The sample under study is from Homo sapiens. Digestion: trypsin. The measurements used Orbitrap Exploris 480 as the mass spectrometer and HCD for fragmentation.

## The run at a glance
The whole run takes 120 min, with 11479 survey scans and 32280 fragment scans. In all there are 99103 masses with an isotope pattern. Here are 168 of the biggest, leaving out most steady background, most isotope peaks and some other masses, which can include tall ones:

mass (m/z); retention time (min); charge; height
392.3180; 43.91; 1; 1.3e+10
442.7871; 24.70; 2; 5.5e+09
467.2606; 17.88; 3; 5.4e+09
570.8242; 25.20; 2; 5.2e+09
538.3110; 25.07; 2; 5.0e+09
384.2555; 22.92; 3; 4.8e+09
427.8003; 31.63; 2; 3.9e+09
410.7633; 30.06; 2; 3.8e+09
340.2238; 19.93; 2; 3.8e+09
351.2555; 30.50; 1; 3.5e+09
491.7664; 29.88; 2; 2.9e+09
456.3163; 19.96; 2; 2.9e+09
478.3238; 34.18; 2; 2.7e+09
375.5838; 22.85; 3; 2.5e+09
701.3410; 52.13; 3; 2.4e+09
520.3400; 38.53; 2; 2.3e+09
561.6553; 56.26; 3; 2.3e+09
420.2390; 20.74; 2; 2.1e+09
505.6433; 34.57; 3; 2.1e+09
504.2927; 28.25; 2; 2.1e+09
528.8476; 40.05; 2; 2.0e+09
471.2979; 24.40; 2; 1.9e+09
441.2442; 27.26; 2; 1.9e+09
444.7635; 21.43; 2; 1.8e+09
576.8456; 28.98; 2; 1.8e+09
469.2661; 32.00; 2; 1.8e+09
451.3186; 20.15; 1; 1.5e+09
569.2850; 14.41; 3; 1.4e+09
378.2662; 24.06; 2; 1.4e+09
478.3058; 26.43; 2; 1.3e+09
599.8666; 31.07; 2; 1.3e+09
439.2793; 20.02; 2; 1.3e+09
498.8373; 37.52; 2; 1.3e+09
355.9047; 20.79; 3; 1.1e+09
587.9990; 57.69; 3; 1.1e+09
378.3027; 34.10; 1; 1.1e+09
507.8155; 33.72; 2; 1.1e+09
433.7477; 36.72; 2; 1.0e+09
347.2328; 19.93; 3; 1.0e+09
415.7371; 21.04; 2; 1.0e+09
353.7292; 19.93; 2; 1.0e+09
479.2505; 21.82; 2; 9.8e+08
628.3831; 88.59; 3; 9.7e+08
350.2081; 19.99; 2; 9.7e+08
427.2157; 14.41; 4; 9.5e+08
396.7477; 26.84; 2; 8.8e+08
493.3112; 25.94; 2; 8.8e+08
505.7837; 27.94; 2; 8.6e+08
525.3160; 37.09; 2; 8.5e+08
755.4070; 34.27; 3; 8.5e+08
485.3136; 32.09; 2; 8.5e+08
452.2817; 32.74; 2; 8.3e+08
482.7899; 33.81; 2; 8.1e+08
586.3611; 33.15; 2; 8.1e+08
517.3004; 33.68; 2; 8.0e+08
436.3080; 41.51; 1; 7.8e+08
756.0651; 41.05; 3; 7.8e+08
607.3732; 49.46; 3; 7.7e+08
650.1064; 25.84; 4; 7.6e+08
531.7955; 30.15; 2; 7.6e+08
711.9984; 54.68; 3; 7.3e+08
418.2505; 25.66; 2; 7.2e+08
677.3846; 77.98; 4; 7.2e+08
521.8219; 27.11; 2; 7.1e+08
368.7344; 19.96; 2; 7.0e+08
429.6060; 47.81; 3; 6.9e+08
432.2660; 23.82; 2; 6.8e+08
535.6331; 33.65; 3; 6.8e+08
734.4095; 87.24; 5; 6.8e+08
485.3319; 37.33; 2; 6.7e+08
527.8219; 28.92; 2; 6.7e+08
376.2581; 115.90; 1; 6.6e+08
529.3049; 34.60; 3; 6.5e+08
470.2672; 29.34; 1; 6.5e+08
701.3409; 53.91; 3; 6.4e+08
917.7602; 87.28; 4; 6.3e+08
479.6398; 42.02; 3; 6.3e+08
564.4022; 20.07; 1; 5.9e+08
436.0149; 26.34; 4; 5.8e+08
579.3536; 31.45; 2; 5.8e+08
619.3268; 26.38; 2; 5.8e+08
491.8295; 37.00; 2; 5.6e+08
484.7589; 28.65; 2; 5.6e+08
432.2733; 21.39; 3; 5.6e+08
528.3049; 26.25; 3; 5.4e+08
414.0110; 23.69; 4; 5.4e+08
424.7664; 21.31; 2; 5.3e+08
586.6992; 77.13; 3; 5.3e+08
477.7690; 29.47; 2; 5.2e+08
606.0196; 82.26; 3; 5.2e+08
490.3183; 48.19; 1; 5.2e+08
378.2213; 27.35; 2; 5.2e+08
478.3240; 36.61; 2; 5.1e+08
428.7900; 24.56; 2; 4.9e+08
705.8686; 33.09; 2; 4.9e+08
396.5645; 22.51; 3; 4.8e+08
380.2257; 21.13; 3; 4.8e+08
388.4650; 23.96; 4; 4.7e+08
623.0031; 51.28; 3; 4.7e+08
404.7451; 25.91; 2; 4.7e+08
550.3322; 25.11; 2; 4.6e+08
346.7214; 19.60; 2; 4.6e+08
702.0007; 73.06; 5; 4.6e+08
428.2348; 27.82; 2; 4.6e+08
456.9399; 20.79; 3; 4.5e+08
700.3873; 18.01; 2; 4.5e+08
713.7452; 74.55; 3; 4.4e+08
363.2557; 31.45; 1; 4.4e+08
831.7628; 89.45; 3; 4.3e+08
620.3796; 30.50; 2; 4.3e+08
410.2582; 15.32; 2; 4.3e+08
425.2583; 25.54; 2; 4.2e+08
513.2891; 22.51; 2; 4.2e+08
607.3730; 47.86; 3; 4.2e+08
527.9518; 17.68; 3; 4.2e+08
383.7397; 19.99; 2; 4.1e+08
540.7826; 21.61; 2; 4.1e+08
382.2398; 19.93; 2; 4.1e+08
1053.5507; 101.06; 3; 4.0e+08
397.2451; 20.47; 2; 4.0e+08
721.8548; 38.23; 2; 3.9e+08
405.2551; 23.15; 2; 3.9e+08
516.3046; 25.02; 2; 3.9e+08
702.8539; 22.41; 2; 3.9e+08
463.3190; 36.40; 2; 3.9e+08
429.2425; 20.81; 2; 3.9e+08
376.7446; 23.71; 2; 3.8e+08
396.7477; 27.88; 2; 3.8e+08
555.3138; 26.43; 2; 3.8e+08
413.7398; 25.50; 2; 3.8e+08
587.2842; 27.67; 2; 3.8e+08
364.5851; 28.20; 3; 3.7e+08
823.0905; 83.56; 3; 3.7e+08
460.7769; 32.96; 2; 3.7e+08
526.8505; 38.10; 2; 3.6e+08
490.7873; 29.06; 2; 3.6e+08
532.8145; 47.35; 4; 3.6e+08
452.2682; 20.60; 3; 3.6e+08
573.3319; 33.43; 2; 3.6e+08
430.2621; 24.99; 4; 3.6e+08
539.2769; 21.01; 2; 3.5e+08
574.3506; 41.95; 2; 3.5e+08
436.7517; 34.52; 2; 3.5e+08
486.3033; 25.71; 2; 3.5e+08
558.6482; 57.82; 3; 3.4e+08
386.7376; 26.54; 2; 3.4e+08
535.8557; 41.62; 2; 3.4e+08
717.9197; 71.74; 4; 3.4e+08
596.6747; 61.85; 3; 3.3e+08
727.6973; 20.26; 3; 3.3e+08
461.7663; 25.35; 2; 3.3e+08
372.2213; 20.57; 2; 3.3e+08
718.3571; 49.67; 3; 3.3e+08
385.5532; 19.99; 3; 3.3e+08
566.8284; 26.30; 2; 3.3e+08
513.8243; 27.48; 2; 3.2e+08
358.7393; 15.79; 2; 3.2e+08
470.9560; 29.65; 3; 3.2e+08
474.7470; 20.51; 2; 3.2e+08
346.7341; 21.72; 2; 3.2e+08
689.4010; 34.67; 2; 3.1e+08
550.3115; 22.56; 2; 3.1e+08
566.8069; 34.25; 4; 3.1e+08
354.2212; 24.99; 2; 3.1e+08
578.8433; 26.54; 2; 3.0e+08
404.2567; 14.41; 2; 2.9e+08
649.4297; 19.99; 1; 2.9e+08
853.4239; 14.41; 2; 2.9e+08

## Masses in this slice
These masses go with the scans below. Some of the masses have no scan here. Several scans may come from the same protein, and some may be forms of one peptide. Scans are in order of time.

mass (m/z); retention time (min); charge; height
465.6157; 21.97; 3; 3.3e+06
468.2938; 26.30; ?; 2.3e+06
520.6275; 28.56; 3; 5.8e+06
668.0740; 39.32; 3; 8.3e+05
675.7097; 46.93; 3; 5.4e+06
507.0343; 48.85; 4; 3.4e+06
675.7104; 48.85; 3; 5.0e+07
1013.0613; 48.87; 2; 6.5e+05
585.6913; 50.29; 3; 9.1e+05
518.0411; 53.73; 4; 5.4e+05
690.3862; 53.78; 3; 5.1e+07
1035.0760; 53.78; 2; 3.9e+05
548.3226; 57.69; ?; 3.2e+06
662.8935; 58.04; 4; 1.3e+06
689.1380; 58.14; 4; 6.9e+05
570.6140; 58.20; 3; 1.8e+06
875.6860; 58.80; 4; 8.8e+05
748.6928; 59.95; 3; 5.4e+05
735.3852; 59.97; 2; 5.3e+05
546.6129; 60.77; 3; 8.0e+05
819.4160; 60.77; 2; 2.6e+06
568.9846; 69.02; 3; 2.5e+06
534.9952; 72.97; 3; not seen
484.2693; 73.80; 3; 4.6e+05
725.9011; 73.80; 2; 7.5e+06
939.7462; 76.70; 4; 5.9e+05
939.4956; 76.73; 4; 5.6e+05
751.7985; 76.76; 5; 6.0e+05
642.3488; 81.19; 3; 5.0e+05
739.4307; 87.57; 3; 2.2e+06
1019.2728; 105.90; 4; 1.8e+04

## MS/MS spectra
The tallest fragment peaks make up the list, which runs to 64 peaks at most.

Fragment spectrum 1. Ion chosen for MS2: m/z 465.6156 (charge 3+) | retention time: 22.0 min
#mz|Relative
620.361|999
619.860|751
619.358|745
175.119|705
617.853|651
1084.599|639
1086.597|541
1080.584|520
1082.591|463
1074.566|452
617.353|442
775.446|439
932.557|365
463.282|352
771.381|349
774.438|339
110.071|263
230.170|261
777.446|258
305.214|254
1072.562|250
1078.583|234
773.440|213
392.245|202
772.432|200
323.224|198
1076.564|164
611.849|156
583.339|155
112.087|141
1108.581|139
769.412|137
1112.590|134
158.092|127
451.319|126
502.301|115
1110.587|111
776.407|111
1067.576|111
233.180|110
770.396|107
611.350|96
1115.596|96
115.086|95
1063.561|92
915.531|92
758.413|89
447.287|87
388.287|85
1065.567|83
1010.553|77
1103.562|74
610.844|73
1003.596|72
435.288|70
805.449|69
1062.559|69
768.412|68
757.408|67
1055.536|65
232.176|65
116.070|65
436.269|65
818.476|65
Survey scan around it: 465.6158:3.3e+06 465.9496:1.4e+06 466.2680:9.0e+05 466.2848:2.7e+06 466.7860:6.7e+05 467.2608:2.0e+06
Best match: [TMTpro]-SAPGGGGK[TMTpro]R
ID confidence: 98%
Not ruled out: none in contention
Interpreted peaks: Imm-R-NH3 112.087 | y1-NH3 158.092 | y1 175.119 | whole tag 305.214 | b1 392.245 | a2 435.288 | b2 463.282 | y8++ 502.301 | b4 617.353 | y6-NH3 818.476 | y7-NH3 915.531 | y7 932.557 | y8 1003.596

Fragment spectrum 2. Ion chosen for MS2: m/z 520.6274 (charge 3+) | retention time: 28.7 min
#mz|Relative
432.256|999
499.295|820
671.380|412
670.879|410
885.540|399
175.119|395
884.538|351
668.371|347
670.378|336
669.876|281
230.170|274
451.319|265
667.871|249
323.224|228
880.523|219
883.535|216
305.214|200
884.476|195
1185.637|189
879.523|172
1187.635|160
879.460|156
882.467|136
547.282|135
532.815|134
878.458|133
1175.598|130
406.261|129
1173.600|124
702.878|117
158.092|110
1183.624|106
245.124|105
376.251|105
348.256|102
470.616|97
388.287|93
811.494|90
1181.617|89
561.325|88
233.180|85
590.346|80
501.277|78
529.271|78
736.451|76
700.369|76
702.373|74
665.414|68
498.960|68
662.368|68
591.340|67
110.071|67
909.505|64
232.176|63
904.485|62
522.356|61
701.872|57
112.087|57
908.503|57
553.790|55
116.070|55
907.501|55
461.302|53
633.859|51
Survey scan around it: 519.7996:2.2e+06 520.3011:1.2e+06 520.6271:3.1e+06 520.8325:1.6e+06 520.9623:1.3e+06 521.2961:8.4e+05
Best match: [TMTpro]-EM[Oxidation]K[TMTpro]N[Deamidated]GLSR
ID confidence: 99%
Not ruled out: none in contention
Interpreted peaks: Imm-R-NH3 112.087 | y1-NH3 158.092 | y1 175.119 | y2-NH3 245.124 | whole tag 305.214 | a1 406.261 | y4 432.256 | p-CH4SO+++ 499.295 | y5-H2O 529.271 | y5 547.282 | b5 1185.637

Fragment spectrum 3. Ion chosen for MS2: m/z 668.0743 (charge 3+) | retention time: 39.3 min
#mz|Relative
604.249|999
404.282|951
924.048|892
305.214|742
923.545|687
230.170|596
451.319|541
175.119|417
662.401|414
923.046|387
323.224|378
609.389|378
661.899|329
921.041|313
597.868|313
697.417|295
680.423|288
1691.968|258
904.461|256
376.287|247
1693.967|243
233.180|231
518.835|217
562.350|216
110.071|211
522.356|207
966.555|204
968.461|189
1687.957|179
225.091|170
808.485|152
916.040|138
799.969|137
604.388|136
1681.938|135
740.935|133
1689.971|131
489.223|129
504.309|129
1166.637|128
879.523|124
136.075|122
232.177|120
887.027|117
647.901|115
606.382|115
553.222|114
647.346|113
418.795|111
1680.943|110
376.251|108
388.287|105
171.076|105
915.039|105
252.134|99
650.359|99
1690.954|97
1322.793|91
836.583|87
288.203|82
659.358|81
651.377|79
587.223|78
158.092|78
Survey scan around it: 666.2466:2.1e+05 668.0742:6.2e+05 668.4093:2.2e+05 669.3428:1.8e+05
Best match: [TMTpro]-VK[TMTpro]AESAQASAK[TMTpro]
ID confidence: 99%
Not ruled out: none in contention
Interpreted peaks: whole tag 305.214 | a1 376.287 | b1 404.282 | b2++ 418.795 | y1 451.319 | b4++ 518.835 | y2 522.356 | b5++ 562.350 | b6++ 597.868 | y3 609.389 | b7++ 661.899 | p-NH3+++ 662.401 | y4 680.423 | b8++ 697.417 | b9++ 740.935 | y10++ 799.969 | y5 808.485 | b2 836.583 | y6 879.523 | y7 966.555 | y9 1166.637 | b7 1322.793

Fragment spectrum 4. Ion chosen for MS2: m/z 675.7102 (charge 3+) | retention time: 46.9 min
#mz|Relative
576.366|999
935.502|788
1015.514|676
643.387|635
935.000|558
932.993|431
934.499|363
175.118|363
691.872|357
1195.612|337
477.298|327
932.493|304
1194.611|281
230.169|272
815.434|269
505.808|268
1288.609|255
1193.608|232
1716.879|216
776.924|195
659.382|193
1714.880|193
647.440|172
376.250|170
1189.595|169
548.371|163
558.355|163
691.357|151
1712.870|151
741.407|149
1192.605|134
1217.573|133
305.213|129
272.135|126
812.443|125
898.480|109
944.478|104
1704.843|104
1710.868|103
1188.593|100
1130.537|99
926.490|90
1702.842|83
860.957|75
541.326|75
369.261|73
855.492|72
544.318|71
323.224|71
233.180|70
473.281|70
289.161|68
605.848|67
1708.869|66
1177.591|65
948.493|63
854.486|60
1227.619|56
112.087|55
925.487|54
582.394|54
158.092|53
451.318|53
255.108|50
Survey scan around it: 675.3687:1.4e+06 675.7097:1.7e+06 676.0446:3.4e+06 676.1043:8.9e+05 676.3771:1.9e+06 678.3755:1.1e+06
Best match: [TMTpro]-K[TMTpro]ASDAEGDVAALNR
ID confidence: 99%
Not ruled out: none in contention
Interpreted peaks: Imm-R-NH3 112.087 | y1-NH3 158.092 | y1 175.118 | y2-NH3 272.135 | y2 289.161 | whole tag 305.213 | b1++ 369.261 | y4 473.281 | b4++ 505.808 | b5++ 541.326 | y5 544.318 | b6++ 605.848 | y6 643.387 | b8++ 691.872 | b9++ 741.407 | b10++ 776.924 | b11++ 812.443 | y8 815.434 | y9 944.478 | y10 1015.514 | y11 1130.537 | y12 1217.573 | y13 1288.609

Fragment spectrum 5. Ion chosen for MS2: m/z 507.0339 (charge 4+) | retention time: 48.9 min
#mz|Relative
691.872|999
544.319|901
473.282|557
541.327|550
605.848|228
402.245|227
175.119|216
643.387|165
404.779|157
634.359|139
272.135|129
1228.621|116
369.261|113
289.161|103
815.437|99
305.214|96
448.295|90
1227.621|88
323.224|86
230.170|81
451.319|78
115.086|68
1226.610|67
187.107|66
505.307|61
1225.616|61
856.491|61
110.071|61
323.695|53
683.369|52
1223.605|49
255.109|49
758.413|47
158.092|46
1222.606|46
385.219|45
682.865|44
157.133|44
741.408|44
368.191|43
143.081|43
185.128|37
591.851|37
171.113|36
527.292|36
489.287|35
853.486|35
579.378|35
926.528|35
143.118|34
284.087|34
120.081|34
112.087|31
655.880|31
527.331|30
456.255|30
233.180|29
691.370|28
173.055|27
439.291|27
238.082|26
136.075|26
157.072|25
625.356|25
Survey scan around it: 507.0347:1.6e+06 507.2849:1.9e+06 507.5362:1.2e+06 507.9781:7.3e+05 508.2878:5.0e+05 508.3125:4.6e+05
Same neutral mass as scan 4, at another charge, but 2 min later. Shared peaks include that scan's b8++, b9++, y1, y2, y4, y5, y6 and y8.
Best match: [TMTpro]-K[TMTpro]ASDAEGDVAALNR
ID confidence: 99%
Not ruled out: none in contention
Interpreted peaks: Imm-R-NH3 112.087 | internal AA-CO 115.086 | internal AA 143.081 | internal VA-CO 143.118 | internal AL-CO 157.133 | y1-NH3 158.092 | internal VA 171.113 | internal GD 173.055 | y1 175.119 | internal AL 185.128 | y2-NH3 272.135 | y2 289.161 | whole tag 305.214 | b1++ 369.261 | y3-NH3 385.219 | y3 402.245 | b2++ 404.779 | b3-H2O++ 439.291 | b3++ 448.295 | y4-NH3 456.255 | y4 473.282 | y5-NH3 527.292 | b5++ 541.327 | y5 544.319 | b6++ 605.848 | b7-H2O++ 625.356 | b7++ 634.359 | y6 643.387 | b8-H2O++ 682.865 | b8-H2O++ 13C 683.369 | b8++ 691.872 | b9++ 741.408 | y7 758.413 | y8 815.437

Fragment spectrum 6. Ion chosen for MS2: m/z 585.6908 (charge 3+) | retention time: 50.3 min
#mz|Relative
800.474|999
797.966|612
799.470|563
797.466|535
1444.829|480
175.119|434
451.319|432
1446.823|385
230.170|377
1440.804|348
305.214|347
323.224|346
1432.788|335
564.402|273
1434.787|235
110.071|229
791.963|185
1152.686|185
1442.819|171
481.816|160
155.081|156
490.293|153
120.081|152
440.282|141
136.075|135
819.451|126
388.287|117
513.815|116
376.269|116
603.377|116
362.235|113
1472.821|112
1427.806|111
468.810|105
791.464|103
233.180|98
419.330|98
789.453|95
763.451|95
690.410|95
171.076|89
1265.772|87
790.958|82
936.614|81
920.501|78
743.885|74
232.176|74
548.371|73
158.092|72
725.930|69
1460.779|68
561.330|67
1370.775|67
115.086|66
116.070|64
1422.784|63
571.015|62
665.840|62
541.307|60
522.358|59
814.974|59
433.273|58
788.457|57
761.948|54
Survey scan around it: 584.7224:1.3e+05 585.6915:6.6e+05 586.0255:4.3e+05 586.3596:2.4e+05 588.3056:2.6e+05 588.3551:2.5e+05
Best match: unassigned

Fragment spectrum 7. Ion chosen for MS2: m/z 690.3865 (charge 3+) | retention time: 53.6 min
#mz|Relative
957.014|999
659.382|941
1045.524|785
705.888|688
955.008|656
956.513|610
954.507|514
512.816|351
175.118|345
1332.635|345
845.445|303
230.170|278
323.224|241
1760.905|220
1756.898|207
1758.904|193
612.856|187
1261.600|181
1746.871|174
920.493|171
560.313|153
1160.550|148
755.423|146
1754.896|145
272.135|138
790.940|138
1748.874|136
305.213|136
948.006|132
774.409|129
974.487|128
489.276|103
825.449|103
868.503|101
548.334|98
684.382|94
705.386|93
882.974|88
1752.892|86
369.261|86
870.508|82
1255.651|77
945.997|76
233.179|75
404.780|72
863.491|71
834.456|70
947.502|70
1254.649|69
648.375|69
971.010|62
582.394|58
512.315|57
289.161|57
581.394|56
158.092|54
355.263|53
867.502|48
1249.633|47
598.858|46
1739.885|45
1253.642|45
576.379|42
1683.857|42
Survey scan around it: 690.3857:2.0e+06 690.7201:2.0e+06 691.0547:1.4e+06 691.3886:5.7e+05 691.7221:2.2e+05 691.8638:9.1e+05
Best match: [TMTpro]-K[TMTpro]ATDAEADVASLNR
ID confidence: 99%
Not ruled out: none in contention
Interpreted peaks: y1-NH3 158.092 | y1 175.118 | y2-NH3 272.135 | y2 289.161 | whole tag 305.213 | b1++ 369.261 | b2++ 404.780 | y4 489.276 | b4++ 512.816 | b5++ 548.334 | y5 560.313 | b6++ 612.856 | b7++ 648.375 | y6 659.382 | p-H2O+++ 684.382 | b8++ 705.888 | b9++ 755.423 | y7 774.409 | b10++ 790.940 | b11-H2O++ 825.449 | b11++ 834.456 | y8 845.445 | y9 974.487 | y10 1045.524 | y11 1160.550 | y12 1261.600 | y13 1332.635

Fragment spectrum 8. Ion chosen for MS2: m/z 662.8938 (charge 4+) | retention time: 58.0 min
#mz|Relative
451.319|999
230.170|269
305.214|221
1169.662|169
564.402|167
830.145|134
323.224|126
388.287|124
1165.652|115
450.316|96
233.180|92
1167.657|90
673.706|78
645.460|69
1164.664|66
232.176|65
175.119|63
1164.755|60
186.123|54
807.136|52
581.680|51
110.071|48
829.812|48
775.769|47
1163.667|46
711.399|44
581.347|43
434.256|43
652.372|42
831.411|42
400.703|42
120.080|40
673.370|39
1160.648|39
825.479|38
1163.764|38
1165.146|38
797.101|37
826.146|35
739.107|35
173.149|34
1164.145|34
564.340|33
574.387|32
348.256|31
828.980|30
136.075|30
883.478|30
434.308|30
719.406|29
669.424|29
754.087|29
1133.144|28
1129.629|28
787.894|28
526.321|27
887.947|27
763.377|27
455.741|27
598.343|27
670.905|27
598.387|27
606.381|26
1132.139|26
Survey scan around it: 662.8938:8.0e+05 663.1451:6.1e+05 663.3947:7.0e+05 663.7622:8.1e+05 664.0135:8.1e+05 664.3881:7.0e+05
Best match: [TMTpro]-EAQ[Deamidated]EK[TMTpro]LEQAEK[TMTpro]K[TMTpro]
ID confidence: 95%
Not ruled out: none in contention
Interpreted peaks: whole tag 305.214 | b1 434.256 | y1 451.319 | b5++ 598.343 | y5++ 606.381 | y6++ 670.905 | b7++ 719.406 | y11+++ 739.107 | b4 763.377 | b10++ 883.478

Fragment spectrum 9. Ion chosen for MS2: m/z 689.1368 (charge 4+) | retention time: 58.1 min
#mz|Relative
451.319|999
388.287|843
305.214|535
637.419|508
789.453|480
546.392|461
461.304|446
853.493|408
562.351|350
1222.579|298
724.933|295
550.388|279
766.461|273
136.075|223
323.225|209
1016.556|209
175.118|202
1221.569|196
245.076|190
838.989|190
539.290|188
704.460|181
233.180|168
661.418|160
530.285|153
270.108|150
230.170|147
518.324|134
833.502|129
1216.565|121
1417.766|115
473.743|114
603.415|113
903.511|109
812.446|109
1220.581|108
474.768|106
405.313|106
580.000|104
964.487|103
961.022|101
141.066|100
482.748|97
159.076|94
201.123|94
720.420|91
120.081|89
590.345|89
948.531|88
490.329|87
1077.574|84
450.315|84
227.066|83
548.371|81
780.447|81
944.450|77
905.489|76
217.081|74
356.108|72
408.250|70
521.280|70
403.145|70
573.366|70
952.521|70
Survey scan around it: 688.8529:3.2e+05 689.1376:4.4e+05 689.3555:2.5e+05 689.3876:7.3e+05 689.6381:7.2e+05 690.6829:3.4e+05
Best match: LK[TMTpro]GTEDEVEK[TMTpro]YSESVK[TMTpro]
ID confidence: 99%
Not ruled out: none in contention
Interpreted peaks: Imm-Y 136.075 | internal GT-H2O 141.066 | internal GT 159.076 | internal SE 217.081 | internal ED-H2O 227.066 | internal ED 245.076 | whole tag 305.214 | internal GTED 403.145 | b5-H2O++ 408.250 | y1 451.319 | b6++ 474.768 | internal K[TMTpro]G 490.329 | b7-H2O++ 530.285 | b7++ 539.290 | b2 546.392 | y2 550.388 | internal EK[TMTpro] 562.351 | b10+++ 580.000 | b3 603.415 | y3 637.419 | internal VEK[TMTpro] 661.418 | b4 704.460 | internal K[TMTpro]GTE 720.420 | y7++ 724.933 | y4 766.461 | y8-H2O++ 780.447 | y8++ 789.453 | internal EK[TMTpro]YS 812.446 | b5 833.502 | y9++ 838.989 | y5 853.493 | y10++ 903.511 | b6 948.531 | y11++ 961.022 | y6 1016.556 | b7 1077.574

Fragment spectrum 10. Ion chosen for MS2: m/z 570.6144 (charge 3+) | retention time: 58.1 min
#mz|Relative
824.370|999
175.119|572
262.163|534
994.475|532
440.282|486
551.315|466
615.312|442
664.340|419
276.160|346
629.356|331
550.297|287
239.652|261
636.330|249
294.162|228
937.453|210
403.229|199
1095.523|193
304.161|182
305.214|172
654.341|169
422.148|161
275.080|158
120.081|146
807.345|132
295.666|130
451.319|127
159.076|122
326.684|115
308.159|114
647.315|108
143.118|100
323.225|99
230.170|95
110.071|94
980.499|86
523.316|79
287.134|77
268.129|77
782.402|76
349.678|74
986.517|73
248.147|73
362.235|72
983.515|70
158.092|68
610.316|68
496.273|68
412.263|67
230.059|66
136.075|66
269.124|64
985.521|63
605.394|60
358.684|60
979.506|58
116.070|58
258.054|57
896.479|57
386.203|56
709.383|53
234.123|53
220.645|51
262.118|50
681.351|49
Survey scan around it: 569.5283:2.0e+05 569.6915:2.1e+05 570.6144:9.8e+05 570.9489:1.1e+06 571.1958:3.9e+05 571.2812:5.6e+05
Best match: [TMTpro]-M[Oxidation]YTGLC[Carbamidomethyl]NFVER
ID confidence: 99%
Not ruled out: none in contention
Interpreted peaks: Imm-F 120.081 | Imm-Y 136.075 | y1-NH3 158.092 | internal TG 159.076 | y1 175.119 | internal NF-CO 234.123 | internal NF 262.118 | internal C[Carbamidomethyl]N 275.080 | y2-NH3 287.134 | y2 304.161 | whole tag 305.214 | y3-NH3 386.203 | y3 403.229 | internal C[Carbamidomethyl]NF 422.148 | y4 550.297 | b2-CH4SO 551.315 | b2 615.312 | y5-NH3 647.315 | y5 664.340 | b4-CH4SO 709.383 | y6-NH3 807.345 | y6 824.370 | y7 937.453 | y8 994.475 | y9 1095.523

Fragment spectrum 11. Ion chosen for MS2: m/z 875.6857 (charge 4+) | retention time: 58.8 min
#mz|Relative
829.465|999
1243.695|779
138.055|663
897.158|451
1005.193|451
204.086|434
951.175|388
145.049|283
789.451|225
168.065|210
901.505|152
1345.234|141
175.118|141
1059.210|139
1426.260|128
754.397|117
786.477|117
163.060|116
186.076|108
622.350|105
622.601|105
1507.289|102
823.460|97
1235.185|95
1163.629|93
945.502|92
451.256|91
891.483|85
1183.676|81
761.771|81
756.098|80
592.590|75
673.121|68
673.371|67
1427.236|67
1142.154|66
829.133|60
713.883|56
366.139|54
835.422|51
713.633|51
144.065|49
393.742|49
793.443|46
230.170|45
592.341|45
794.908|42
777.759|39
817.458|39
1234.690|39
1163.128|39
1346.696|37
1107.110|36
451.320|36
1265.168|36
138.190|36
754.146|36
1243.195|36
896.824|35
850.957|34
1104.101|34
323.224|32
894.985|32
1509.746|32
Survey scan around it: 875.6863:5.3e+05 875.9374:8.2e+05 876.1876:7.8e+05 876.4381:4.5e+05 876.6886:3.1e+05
Best match: [TMTpro]-LRPDDSK[TMTpro]N[Glycan:HexNAc2Hex5]FSIQVR
ID confidence: 90%
Not ruled out: none in contention
Interpreted peaks: oxonium HexNAc fragment 138.055 | oxonium HexNAc fragment 144.065 | oxonium HexNAc-2H2O 168.065 | y1 175.118 | oxonium HexNAc-H2O 186.076 | oxonium HexNAc 204.086 | oxonium HexHexNAc 366.139 | b4++ 393.742 | b5++ 451.256 | Y1++++ 622.350 | Y1++++ 13C 622.601 | Y2++++ 673.121 | Y2++++ 13C 673.371 | Y3++++ 713.633 | Y3++++ 13C 713.883 | Y4++++ 754.146 | Y4++++ 13C 754.397 | Y0+++ 761.771 | b4 786.477 | Y1+++ 829.465 | Y2+++ 897.158 | b5 901.505 | Y3+++ 951.175 | Y4+++ 1005.193 | Y5+++ 1059.210 | Y0++ 1142.154 | Y1++ 1243.695 | Y2++ 1345.234 | Y3++ 1426.260 | Y4++ 1507.289

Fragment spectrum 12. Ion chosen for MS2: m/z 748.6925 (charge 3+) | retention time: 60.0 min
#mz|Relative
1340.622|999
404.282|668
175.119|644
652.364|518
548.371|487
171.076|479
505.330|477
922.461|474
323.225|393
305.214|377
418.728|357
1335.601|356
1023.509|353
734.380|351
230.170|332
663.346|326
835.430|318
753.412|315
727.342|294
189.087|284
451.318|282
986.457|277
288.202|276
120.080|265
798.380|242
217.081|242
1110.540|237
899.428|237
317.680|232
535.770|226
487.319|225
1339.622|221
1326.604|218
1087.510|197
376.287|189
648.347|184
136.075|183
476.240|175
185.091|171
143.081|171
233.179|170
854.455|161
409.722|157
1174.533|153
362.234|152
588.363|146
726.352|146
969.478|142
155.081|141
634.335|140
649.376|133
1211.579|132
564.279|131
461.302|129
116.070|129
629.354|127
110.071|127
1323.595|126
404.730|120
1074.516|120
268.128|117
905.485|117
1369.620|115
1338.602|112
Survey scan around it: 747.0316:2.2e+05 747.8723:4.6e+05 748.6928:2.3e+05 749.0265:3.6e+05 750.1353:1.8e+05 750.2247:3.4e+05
Best match: [TMTpro]-VTM[Oxidation]TTDTSTSTAYM[Oxidation]ELR
ID confidence: 99%
Not ruled out: none in contention
Interpreted peaks: Imm-Y 136.075 | y1 175.119 | y2 288.202 | whole tag 305.214 | a1 376.287 | b1 404.282 | b2-H2O 487.319 | b2 505.330 | y4 564.279 | b3-CH4SO 588.363 | b3 652.364 | y5-CH4SO 663.346 | y5 727.342 | y6-CH4SO 734.380 | b4 753.412 | y6 798.380 | y7-CH4SO 835.430 | b5 854.455 | y7 899.428 | b6-CH4SO 905.485 | y8-CH4SO 922.461 | b6 969.478 | y8 986.457 | y9-CH4SO 1023.509 | y9 1087.510 | y10-CH4SO 1110.540 | y10 1174.533 | y11-CH4SO 1211.579

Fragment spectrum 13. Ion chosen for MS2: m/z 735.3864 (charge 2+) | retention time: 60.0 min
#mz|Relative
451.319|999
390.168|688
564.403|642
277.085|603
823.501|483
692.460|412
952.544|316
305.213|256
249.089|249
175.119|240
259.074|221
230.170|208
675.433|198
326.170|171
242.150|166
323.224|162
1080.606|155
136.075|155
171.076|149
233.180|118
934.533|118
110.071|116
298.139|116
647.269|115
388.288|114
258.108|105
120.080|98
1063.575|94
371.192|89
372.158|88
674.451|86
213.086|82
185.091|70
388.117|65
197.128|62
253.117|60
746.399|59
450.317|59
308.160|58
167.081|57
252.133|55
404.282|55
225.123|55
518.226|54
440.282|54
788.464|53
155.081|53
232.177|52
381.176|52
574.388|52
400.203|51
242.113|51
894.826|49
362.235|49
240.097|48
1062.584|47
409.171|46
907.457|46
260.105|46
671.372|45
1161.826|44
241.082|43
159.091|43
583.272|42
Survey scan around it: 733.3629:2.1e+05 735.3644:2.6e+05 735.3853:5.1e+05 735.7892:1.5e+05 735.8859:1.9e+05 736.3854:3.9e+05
Best match: M[Oxidation]ELQEMQLK[TMTpro]
ID confidence: 50%
Not ruled out: M[Oxidation]EIQEMQLK[TMTpro] 50%
Interpreted peaks (first sequence): b2-CH4SO 213.086 | internal QE-H2O 240.097 | internal LQ 242.150 | a2 249.089 | internal QE 258.108 | b2-H2O 259.074 | internal MQ 260.105 | b2 277.085 | whole tag 305.213 | b3-CH4SO 326.170 | internal ELQ 371.192 | b3-H2O 372.158 | b3 390.168 | y1 451.319 | b4 518.226 | y2 564.403 | b5-CH4SO 583.272 | b5 647.269 | y3-H2O 674.451 | y3-NH3 675.433 | y3 692.460 | y4 823.501 | y5-H2O 934.533 | y5 952.544 | y6-H2O 1062.584 | y6-NH3 1063.575 | y6 1080.606

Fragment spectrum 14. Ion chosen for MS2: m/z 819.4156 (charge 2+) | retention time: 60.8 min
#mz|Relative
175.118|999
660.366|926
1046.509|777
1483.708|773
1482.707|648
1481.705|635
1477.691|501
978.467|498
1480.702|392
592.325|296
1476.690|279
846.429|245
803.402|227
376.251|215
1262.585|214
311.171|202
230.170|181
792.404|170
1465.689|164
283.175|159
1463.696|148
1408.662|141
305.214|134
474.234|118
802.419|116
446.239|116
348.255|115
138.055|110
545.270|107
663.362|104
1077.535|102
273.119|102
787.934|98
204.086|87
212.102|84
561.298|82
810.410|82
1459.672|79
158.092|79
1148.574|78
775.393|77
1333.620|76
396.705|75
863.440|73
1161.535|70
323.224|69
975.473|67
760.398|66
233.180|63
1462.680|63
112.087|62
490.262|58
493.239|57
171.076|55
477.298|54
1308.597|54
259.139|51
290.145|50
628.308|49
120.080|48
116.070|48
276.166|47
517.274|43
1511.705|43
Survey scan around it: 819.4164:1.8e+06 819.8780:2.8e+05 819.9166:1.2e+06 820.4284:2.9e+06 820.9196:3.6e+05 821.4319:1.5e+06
Best match: [TMTpro]-ATDAEADVASLN[Deamidated]R
ID confidence: 99%
Not ruled out: none in contention
Interpreted peaks: Imm-R-NH3 112.087 | y1-NH3 158.092 | y1 175.118 | y2-NH3 273.119 | y2 290.145 | whole tag 305.214 | a1 348.255 | b1 376.251 | b2 477.298 | y4 490.262 | y5 561.298 | b3 592.325 | y6 660.366 | b4 663.362 | y7 775.393 | b5 792.404 | p-H2O++ 810.410 | y8 846.429 | b6 863.440 | y9 975.473 | b7 978.467 | y10 1046.509 | b8 1077.535 | b9 1148.574 | y11 1161.535 | y12 1262.585

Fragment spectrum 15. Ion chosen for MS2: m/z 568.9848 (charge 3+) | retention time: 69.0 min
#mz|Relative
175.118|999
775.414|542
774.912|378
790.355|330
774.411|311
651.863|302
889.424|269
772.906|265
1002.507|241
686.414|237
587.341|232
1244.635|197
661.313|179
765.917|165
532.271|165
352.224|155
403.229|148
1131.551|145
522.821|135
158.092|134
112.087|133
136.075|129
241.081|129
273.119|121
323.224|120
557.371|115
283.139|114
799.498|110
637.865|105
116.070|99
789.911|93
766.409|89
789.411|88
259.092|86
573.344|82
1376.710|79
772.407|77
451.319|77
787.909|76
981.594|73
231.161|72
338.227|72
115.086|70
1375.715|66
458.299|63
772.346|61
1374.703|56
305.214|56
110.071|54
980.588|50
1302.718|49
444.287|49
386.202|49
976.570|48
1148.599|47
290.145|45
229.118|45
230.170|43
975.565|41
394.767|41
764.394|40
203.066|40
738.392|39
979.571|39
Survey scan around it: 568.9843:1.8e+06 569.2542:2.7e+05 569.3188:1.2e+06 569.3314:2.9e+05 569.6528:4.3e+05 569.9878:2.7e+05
Best match: [TMTpro]-RIQ[Deamidated]LVEEELDR
ID confidence: 98%
Not ruled out: none in contention
Interpreted peaks: Imm-R-NH3 112.087 | y1-NH3 158.092 | y1 175.118 | internal VE 229.118 | b1++ 231.161 | internal EE-H2O 241.081 | internal EE 259.092 | y2-NH3 273.119 | y2 290.145 | whole tag 305.214 | b3++ 352.224 | y3-NH3 386.202 | y3 403.229 | b5++ 458.299 | b6++ 522.821 | y4 532.271 | b2-NH3 557.371 | b7++ 587.341 | b8++ 651.863 | y5 661.313 | b3-NH3 686.414 | b10++ 765.917 | y6-H2O 772.346 | y6 790.355 | b4-NH3 799.498 | y7 889.424 | y8 1002.507 | y9 1131.551 | y10 1244.635 | b8 1302.718

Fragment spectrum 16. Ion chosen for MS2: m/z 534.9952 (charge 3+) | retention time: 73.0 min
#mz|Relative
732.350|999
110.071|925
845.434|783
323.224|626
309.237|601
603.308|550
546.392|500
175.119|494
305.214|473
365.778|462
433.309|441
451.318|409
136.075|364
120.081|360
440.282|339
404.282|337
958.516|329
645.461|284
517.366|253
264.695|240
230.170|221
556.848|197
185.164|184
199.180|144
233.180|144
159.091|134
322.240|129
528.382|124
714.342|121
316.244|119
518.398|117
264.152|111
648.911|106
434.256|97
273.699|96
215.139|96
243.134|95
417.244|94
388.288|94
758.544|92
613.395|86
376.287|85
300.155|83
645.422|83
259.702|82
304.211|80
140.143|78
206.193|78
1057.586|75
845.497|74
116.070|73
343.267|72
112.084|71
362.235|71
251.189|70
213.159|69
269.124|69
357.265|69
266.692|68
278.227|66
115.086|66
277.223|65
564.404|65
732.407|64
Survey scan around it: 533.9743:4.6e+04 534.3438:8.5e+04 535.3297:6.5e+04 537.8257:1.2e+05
Best match: K[TMTpro]LVILEGELER
ID confidence: 90%
Not ruled out: none in contention
Interpreted peaks: y1 175.119 | b2-H2O++ 264.695 | b2++ 273.699 | internal LEG 300.155 | whole tag 305.214 | y3 417.244 | a2 518.398 | b2-H2O 528.382 | b2 546.392 | y5 603.308 | b3 645.461 | y6-H2O 714.342 | y6 732.350 | b4 758.544 | y7 845.434 | y8 958.516 | y9 1057.586

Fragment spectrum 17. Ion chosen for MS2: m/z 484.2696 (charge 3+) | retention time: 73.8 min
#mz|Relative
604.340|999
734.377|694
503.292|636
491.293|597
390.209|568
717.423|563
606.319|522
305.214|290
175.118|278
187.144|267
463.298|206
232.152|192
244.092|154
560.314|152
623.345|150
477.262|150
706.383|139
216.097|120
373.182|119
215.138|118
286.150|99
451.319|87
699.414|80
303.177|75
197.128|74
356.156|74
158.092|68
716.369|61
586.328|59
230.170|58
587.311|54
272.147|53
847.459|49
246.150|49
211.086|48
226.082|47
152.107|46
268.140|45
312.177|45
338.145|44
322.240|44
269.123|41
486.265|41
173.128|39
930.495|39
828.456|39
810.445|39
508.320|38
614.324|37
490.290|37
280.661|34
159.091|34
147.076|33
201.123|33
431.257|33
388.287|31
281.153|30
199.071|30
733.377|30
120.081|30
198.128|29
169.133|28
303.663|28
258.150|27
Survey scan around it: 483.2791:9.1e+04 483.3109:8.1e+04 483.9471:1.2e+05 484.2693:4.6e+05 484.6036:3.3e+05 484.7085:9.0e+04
Best match: [TMTpro]-WDQLTLSQR
ID confidence: 99%
Not ruled out: none in contention
Interpreted peaks: y1-NH3 158.092 | Imm-W 159.091 | internal LS-CO 173.128 | y1 175.118 | internal LT-CO 187.144 | internal LT-H2O 197.128 | internal LS 201.123 | internal LT 215.138 | internal SQ 216.097 | internal DQ 244.092 | y2-NH3 286.150 | y2 303.177 | whole tag 305.214 | y3-NH3 373.182 | y3 390.209 | a1 463.298 | y4-NH3 486.265 | b1 491.293 | y4 503.292 | y5-H2O 586.328 | y5-NH3 587.311 | y5 604.340 | b2 606.319 | y6-H2O 699.414 | a3 706.383 | b3-H2O 716.369 | y6 717.423 | b3 734.377 | y7-NH3 828.456 | b4 847.459 | b5-H2O 930.495

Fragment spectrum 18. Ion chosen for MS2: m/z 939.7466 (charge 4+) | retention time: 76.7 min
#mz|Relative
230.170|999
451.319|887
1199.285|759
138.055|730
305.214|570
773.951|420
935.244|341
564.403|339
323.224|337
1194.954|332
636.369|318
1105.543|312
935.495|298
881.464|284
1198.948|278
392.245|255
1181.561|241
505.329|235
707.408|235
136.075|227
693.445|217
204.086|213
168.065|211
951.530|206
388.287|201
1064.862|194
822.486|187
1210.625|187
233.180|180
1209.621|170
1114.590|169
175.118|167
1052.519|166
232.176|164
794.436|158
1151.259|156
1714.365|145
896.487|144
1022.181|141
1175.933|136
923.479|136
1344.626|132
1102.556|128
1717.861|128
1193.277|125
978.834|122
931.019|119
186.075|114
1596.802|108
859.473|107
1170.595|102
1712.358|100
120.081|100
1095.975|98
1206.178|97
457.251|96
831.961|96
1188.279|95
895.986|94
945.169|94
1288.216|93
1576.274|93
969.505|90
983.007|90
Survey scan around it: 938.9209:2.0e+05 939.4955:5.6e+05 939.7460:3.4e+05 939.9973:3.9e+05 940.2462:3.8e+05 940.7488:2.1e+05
Best match: [TMTpro]-SLMASEEEYSTK[TMTpro]EDK[TMTpro]YEEEIK[TMTpro] as its M+1 isotope
ID confidence: 99%
Not ruled out: none in contention
Interpreted peaks: Imm-Y 136.075 | whole tag 305.214 | b1 392.245 | y1 451.319 | b2 505.329 | y2 564.403 | b3 636.369 | y3 693.445 | b4 707.408 | y7++ 773.951 | b5 794.436 | y4 822.486 | y9++ 895.986 | y9++ 13C 896.487 | b6 923.479 | p-NH3++++ 935.244 | p-NH3++++ 13C 935.495 | y5 951.530 | b12++ 983.007 | b7 1052.519 | y6 1114.590 | b8 1181.561 | y12++ 1206.178 | b9 1344.626

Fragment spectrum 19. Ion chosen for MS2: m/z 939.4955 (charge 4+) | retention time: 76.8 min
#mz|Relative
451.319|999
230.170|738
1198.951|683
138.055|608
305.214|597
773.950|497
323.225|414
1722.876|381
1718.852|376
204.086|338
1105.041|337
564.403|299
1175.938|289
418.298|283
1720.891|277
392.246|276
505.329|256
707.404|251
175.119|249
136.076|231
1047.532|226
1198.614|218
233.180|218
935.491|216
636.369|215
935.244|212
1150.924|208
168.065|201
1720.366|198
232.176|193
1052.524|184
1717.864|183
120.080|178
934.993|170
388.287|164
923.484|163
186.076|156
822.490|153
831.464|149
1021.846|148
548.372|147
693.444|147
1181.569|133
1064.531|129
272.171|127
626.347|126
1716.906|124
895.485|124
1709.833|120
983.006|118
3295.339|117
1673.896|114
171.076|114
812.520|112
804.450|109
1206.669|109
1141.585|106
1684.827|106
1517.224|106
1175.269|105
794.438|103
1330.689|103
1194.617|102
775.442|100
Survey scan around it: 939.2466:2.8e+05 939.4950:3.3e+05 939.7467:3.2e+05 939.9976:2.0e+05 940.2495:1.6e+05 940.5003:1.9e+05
Best match: [TMTpro]-SLMASEEEYSTK[TMTpro]EDK[TMTpro]YEEEIK[TMTpro]
ID confidence: 99%
Not ruled out: none in contention
Interpreted peaks: Imm-Y 136.076 | whole tag 305.214 | b1 392.246 | y1 451.319 | b2 505.329 | y2 564.403 | b3 636.369 | y3 693.444 | b4 707.404 | y7++ 773.950 | y11+++ 775.442 | b5 794.438 | y12+++ 804.450 | y4 822.490 | y8++ 831.464 | a6 895.485 | b6 923.484 | p-H2O++++ 934.993 | p-NH3++++ 935.244 | b16+++ 935.491 | b12++ 983.006 | b13++ 1047.532 | b7 1052.524 | b19+++ 1064.531 | b14++ 1105.041 | b8 1181.569

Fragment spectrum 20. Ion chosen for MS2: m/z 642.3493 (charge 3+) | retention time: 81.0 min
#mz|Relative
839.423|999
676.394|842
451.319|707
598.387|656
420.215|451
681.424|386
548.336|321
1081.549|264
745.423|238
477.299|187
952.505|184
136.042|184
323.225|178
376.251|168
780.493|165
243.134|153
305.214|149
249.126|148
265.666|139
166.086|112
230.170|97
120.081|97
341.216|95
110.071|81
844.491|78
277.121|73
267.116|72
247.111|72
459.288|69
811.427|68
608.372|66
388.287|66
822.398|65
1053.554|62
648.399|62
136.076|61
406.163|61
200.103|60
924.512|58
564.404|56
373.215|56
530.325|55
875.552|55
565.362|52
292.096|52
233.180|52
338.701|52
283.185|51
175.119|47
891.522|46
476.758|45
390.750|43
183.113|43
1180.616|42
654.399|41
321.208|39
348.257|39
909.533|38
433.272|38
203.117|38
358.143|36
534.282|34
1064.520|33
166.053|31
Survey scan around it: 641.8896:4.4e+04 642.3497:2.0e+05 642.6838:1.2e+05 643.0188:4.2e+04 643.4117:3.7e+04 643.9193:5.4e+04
Best match: [TMTpro]-ATAQM[Dioxidation]LEVM[Oxidation]FK[TMTpro]
ID confidence: 90%
Not ruled out: none in contention
Interpreted peaks: Imm-F 120.081 | internal AQ 200.103 | internal LE 243.134 | internal VM[Oxidation] 247.111 | internal M[Dioxidation]L-CO 249.126 | internal M[Dioxidation]L 277.121 | internal QM[Dioxidation] 292.096 | whole tag 305.214 | y3-CH4SO++ 341.216 | a1 348.257 | y3++ 373.215 | b1 376.251 | internal M[Dioxidation]LE 406.163 | y1 451.319 | b2-H2O 459.288 | b2 477.299 | b3-H2O 530.325 | b3 548.336 | y2 598.387 | a4 648.399 | b4 676.394 | y3-CH4SO 681.424 | y3 745.423 | y4-CH4SO 780.493 | a5 811.427 | b5-NH3 822.398 | b5 839.423 | y4 844.491 | y5-CH4SO 909.533 | a6 924.512 | b6 952.505 | a7 1053.554 | b7-NH3 1064.520 | b7 1081.549 | b8 1180.616

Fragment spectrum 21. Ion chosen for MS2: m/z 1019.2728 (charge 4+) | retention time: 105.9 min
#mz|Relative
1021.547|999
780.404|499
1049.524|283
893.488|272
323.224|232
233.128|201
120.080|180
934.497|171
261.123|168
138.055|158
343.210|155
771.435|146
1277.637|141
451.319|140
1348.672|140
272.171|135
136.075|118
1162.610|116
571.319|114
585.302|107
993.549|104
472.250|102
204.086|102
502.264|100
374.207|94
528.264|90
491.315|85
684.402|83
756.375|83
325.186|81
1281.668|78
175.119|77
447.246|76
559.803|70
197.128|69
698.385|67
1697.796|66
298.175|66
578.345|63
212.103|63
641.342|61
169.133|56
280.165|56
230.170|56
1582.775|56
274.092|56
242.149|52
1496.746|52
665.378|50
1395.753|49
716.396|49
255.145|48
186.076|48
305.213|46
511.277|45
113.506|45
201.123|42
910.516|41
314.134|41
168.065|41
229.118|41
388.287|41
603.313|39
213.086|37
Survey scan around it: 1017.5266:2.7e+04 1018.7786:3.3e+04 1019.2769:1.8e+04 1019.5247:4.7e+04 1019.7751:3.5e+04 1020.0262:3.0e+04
Best match: [TMTpro]-SVSSDLQPYLQTLPVTTEIDSFADIDYSLVEAPR
ID confidence: 99%
Not ruled out: none in contention
Interpreted peaks: Imm-F 120.080 | Imm-Y 136.075 | internal PV-CO 169.133 | y1 175.119 | internal PV 197.128 | internal VT 201.123 | internal DL 229.118 | internal PY-CO 233.128 | internal LQ 242.149 | y2-NH3 255.145 | internal PY 261.123 | y2 272.171 | internal PVT-H2O 280.165 | internal PVT 298.175 | whole tag 305.213 | y3 343.210 | internal PYL 374.207 | y4 472.250 | b2 491.315 | internal LQPY 502.264 | internal PVTTE 528.264 | y5 571.319 | b3 578.345 | internal PYLQT 603.313 | b4 665.378 | y6 684.402 | internal PYLQTL 716.396 | y7 771.435 | b5 780.404 | b6 893.488 | y8 934.497 | a7 993.549 | b7 1021.547 | y9 1049.524 | y10 1162.610 | y11 1277.637 | b9 1281.668 | y12 1348.672 | y14 1582.775 | y15 1697.796

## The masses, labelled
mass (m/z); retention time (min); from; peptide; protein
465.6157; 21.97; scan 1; [TMTpro]-SAPGGGGK[TMTpro]R; LASP1
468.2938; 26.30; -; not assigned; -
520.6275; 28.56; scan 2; [TMTpro]-EM[Oxidation]K[TMTpro]N[Deamidated]GLSR; HK1
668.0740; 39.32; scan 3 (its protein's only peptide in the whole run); [TMTpro]-VK[TMTpro]AESAQASAK[TMTpro]; GBP1 (or a close relative) (rests on one peptide)
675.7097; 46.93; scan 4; [TMTpro]-K[TMTpro]ASDAEGDVAALNR; a variant or close relative of TPM2
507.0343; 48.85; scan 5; [TMTpro]-K[TMTpro]ASDAEGDVAALNR; a variant or close relative of TPM2
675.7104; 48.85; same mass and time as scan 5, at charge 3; [TMTpro]-K[TMTpro]ASDAEGDVAALNR; a variant or close relative of TPM2
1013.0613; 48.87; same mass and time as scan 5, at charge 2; [TMTpro]-K[TMTpro]ASDAEGDVAALNR; a variant or close relative of TPM2
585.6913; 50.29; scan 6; not assigned; -
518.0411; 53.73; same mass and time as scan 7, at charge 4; [TMTpro]-K[TMTpro]ATDAEADVASLNR; TPM2 (or a close relative)
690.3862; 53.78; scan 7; [TMTpro]-K[TMTpro]ATDAEADVASLNR; TPM2 (or a close relative)
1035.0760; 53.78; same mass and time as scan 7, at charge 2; [TMTpro]-K[TMTpro]ATDAEADVASLNR; TPM2 (or a close relative)
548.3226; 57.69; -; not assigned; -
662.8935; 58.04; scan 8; [TMTpro]-EAQ[Deamidated]EK[TMTpro]LEQAEK[TMTpro]K[TMTpro]; TPM2
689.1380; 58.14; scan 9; LK[TMTpro]GTEDEVEK[TMTpro]YSESVK[TMTpro]; TPM2
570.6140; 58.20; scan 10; [TMTpro]-M[Oxidation]YTGLC[Carbamidomethyl]NFVER; TIMP3
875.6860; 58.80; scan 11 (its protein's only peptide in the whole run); [TMTpro]-LRPDDSK[TMTpro]N[Glycan:HexNAc2Hex5]FSIQVR; ITGB3 (rests on one peptide)
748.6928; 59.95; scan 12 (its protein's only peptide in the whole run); [TMTpro]-VTM[Oxidation]TTDTSTSTAYM[Oxidation]ELR; IGHV1-18 (rests on one peptide)
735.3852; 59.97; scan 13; M[Oxidation]ELQEMQLK[TMTpro] (I or L uncertain); TPM2 (or a close relative)
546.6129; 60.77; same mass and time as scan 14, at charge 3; [TMTpro]-ATDAEADVASLN[Deamidated]R; TPM2 (or a close relative)
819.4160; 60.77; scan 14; [TMTpro]-ATDAEADVASLN[Deamidated]R; TPM2 (or a close relative)
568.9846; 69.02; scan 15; [TMTpro]-RIQ[Deamidated]LVEEELDR; TPM2 (or a close relative)
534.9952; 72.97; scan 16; K[TMTpro]LVILEGELER; TPM2 (or a close relative)
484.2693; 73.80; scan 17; [TMTpro]-WDQLTLSQR; TIMP3
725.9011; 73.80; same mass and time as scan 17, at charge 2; [TMTpro]-WDQLTLSQR; TIMP3
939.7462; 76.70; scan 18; [TMTpro]-SLMASEEEYSTK[TMTpro]EDK[TMTpro]YEEEIK[TMTpro] as its M+1 isotope; a variant or close relative of TPM2
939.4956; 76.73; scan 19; [TMTpro]-SLMASEEEYSTK[TMTpro]EDK[TMTpro]YEEEIK[TMTpro]; a variant or close relative of TPM2
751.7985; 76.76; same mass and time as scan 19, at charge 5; [TMTpro]-SLMASEEEYSTK[TMTpro]EDK[TMTpro]YEEEIK[TMTpro]; a variant or close relative of TPM2
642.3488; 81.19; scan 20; [TMTpro]-ATAQM[Dioxidation]LEVM[Oxidation]FK[TMTpro]; LBP
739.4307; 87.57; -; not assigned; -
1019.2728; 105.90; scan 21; [TMTpro]-SVSSDLQPYLQTLPVTTEIDSFADIDYSLVEAPR; LBP

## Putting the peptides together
- Scans 4, 5, 7, 8, 9, 13, 14, 15, 16, 18 and 19: 9 peptides of Tropomyosin beta chain (TPM2, P07951) or of its close relatives.
- Scans 10 and 17: 2 peptides of Metalloproteinase inhibitor 3 (TIMP3, P35625). These scans cover residues 113-132 of its 211 residues.
- Scans 20 and 21: 2 peptides of Lipopolysaccharide-binding protein (LBP, P18428). These scans cover residues 204-248 of its 481 residues.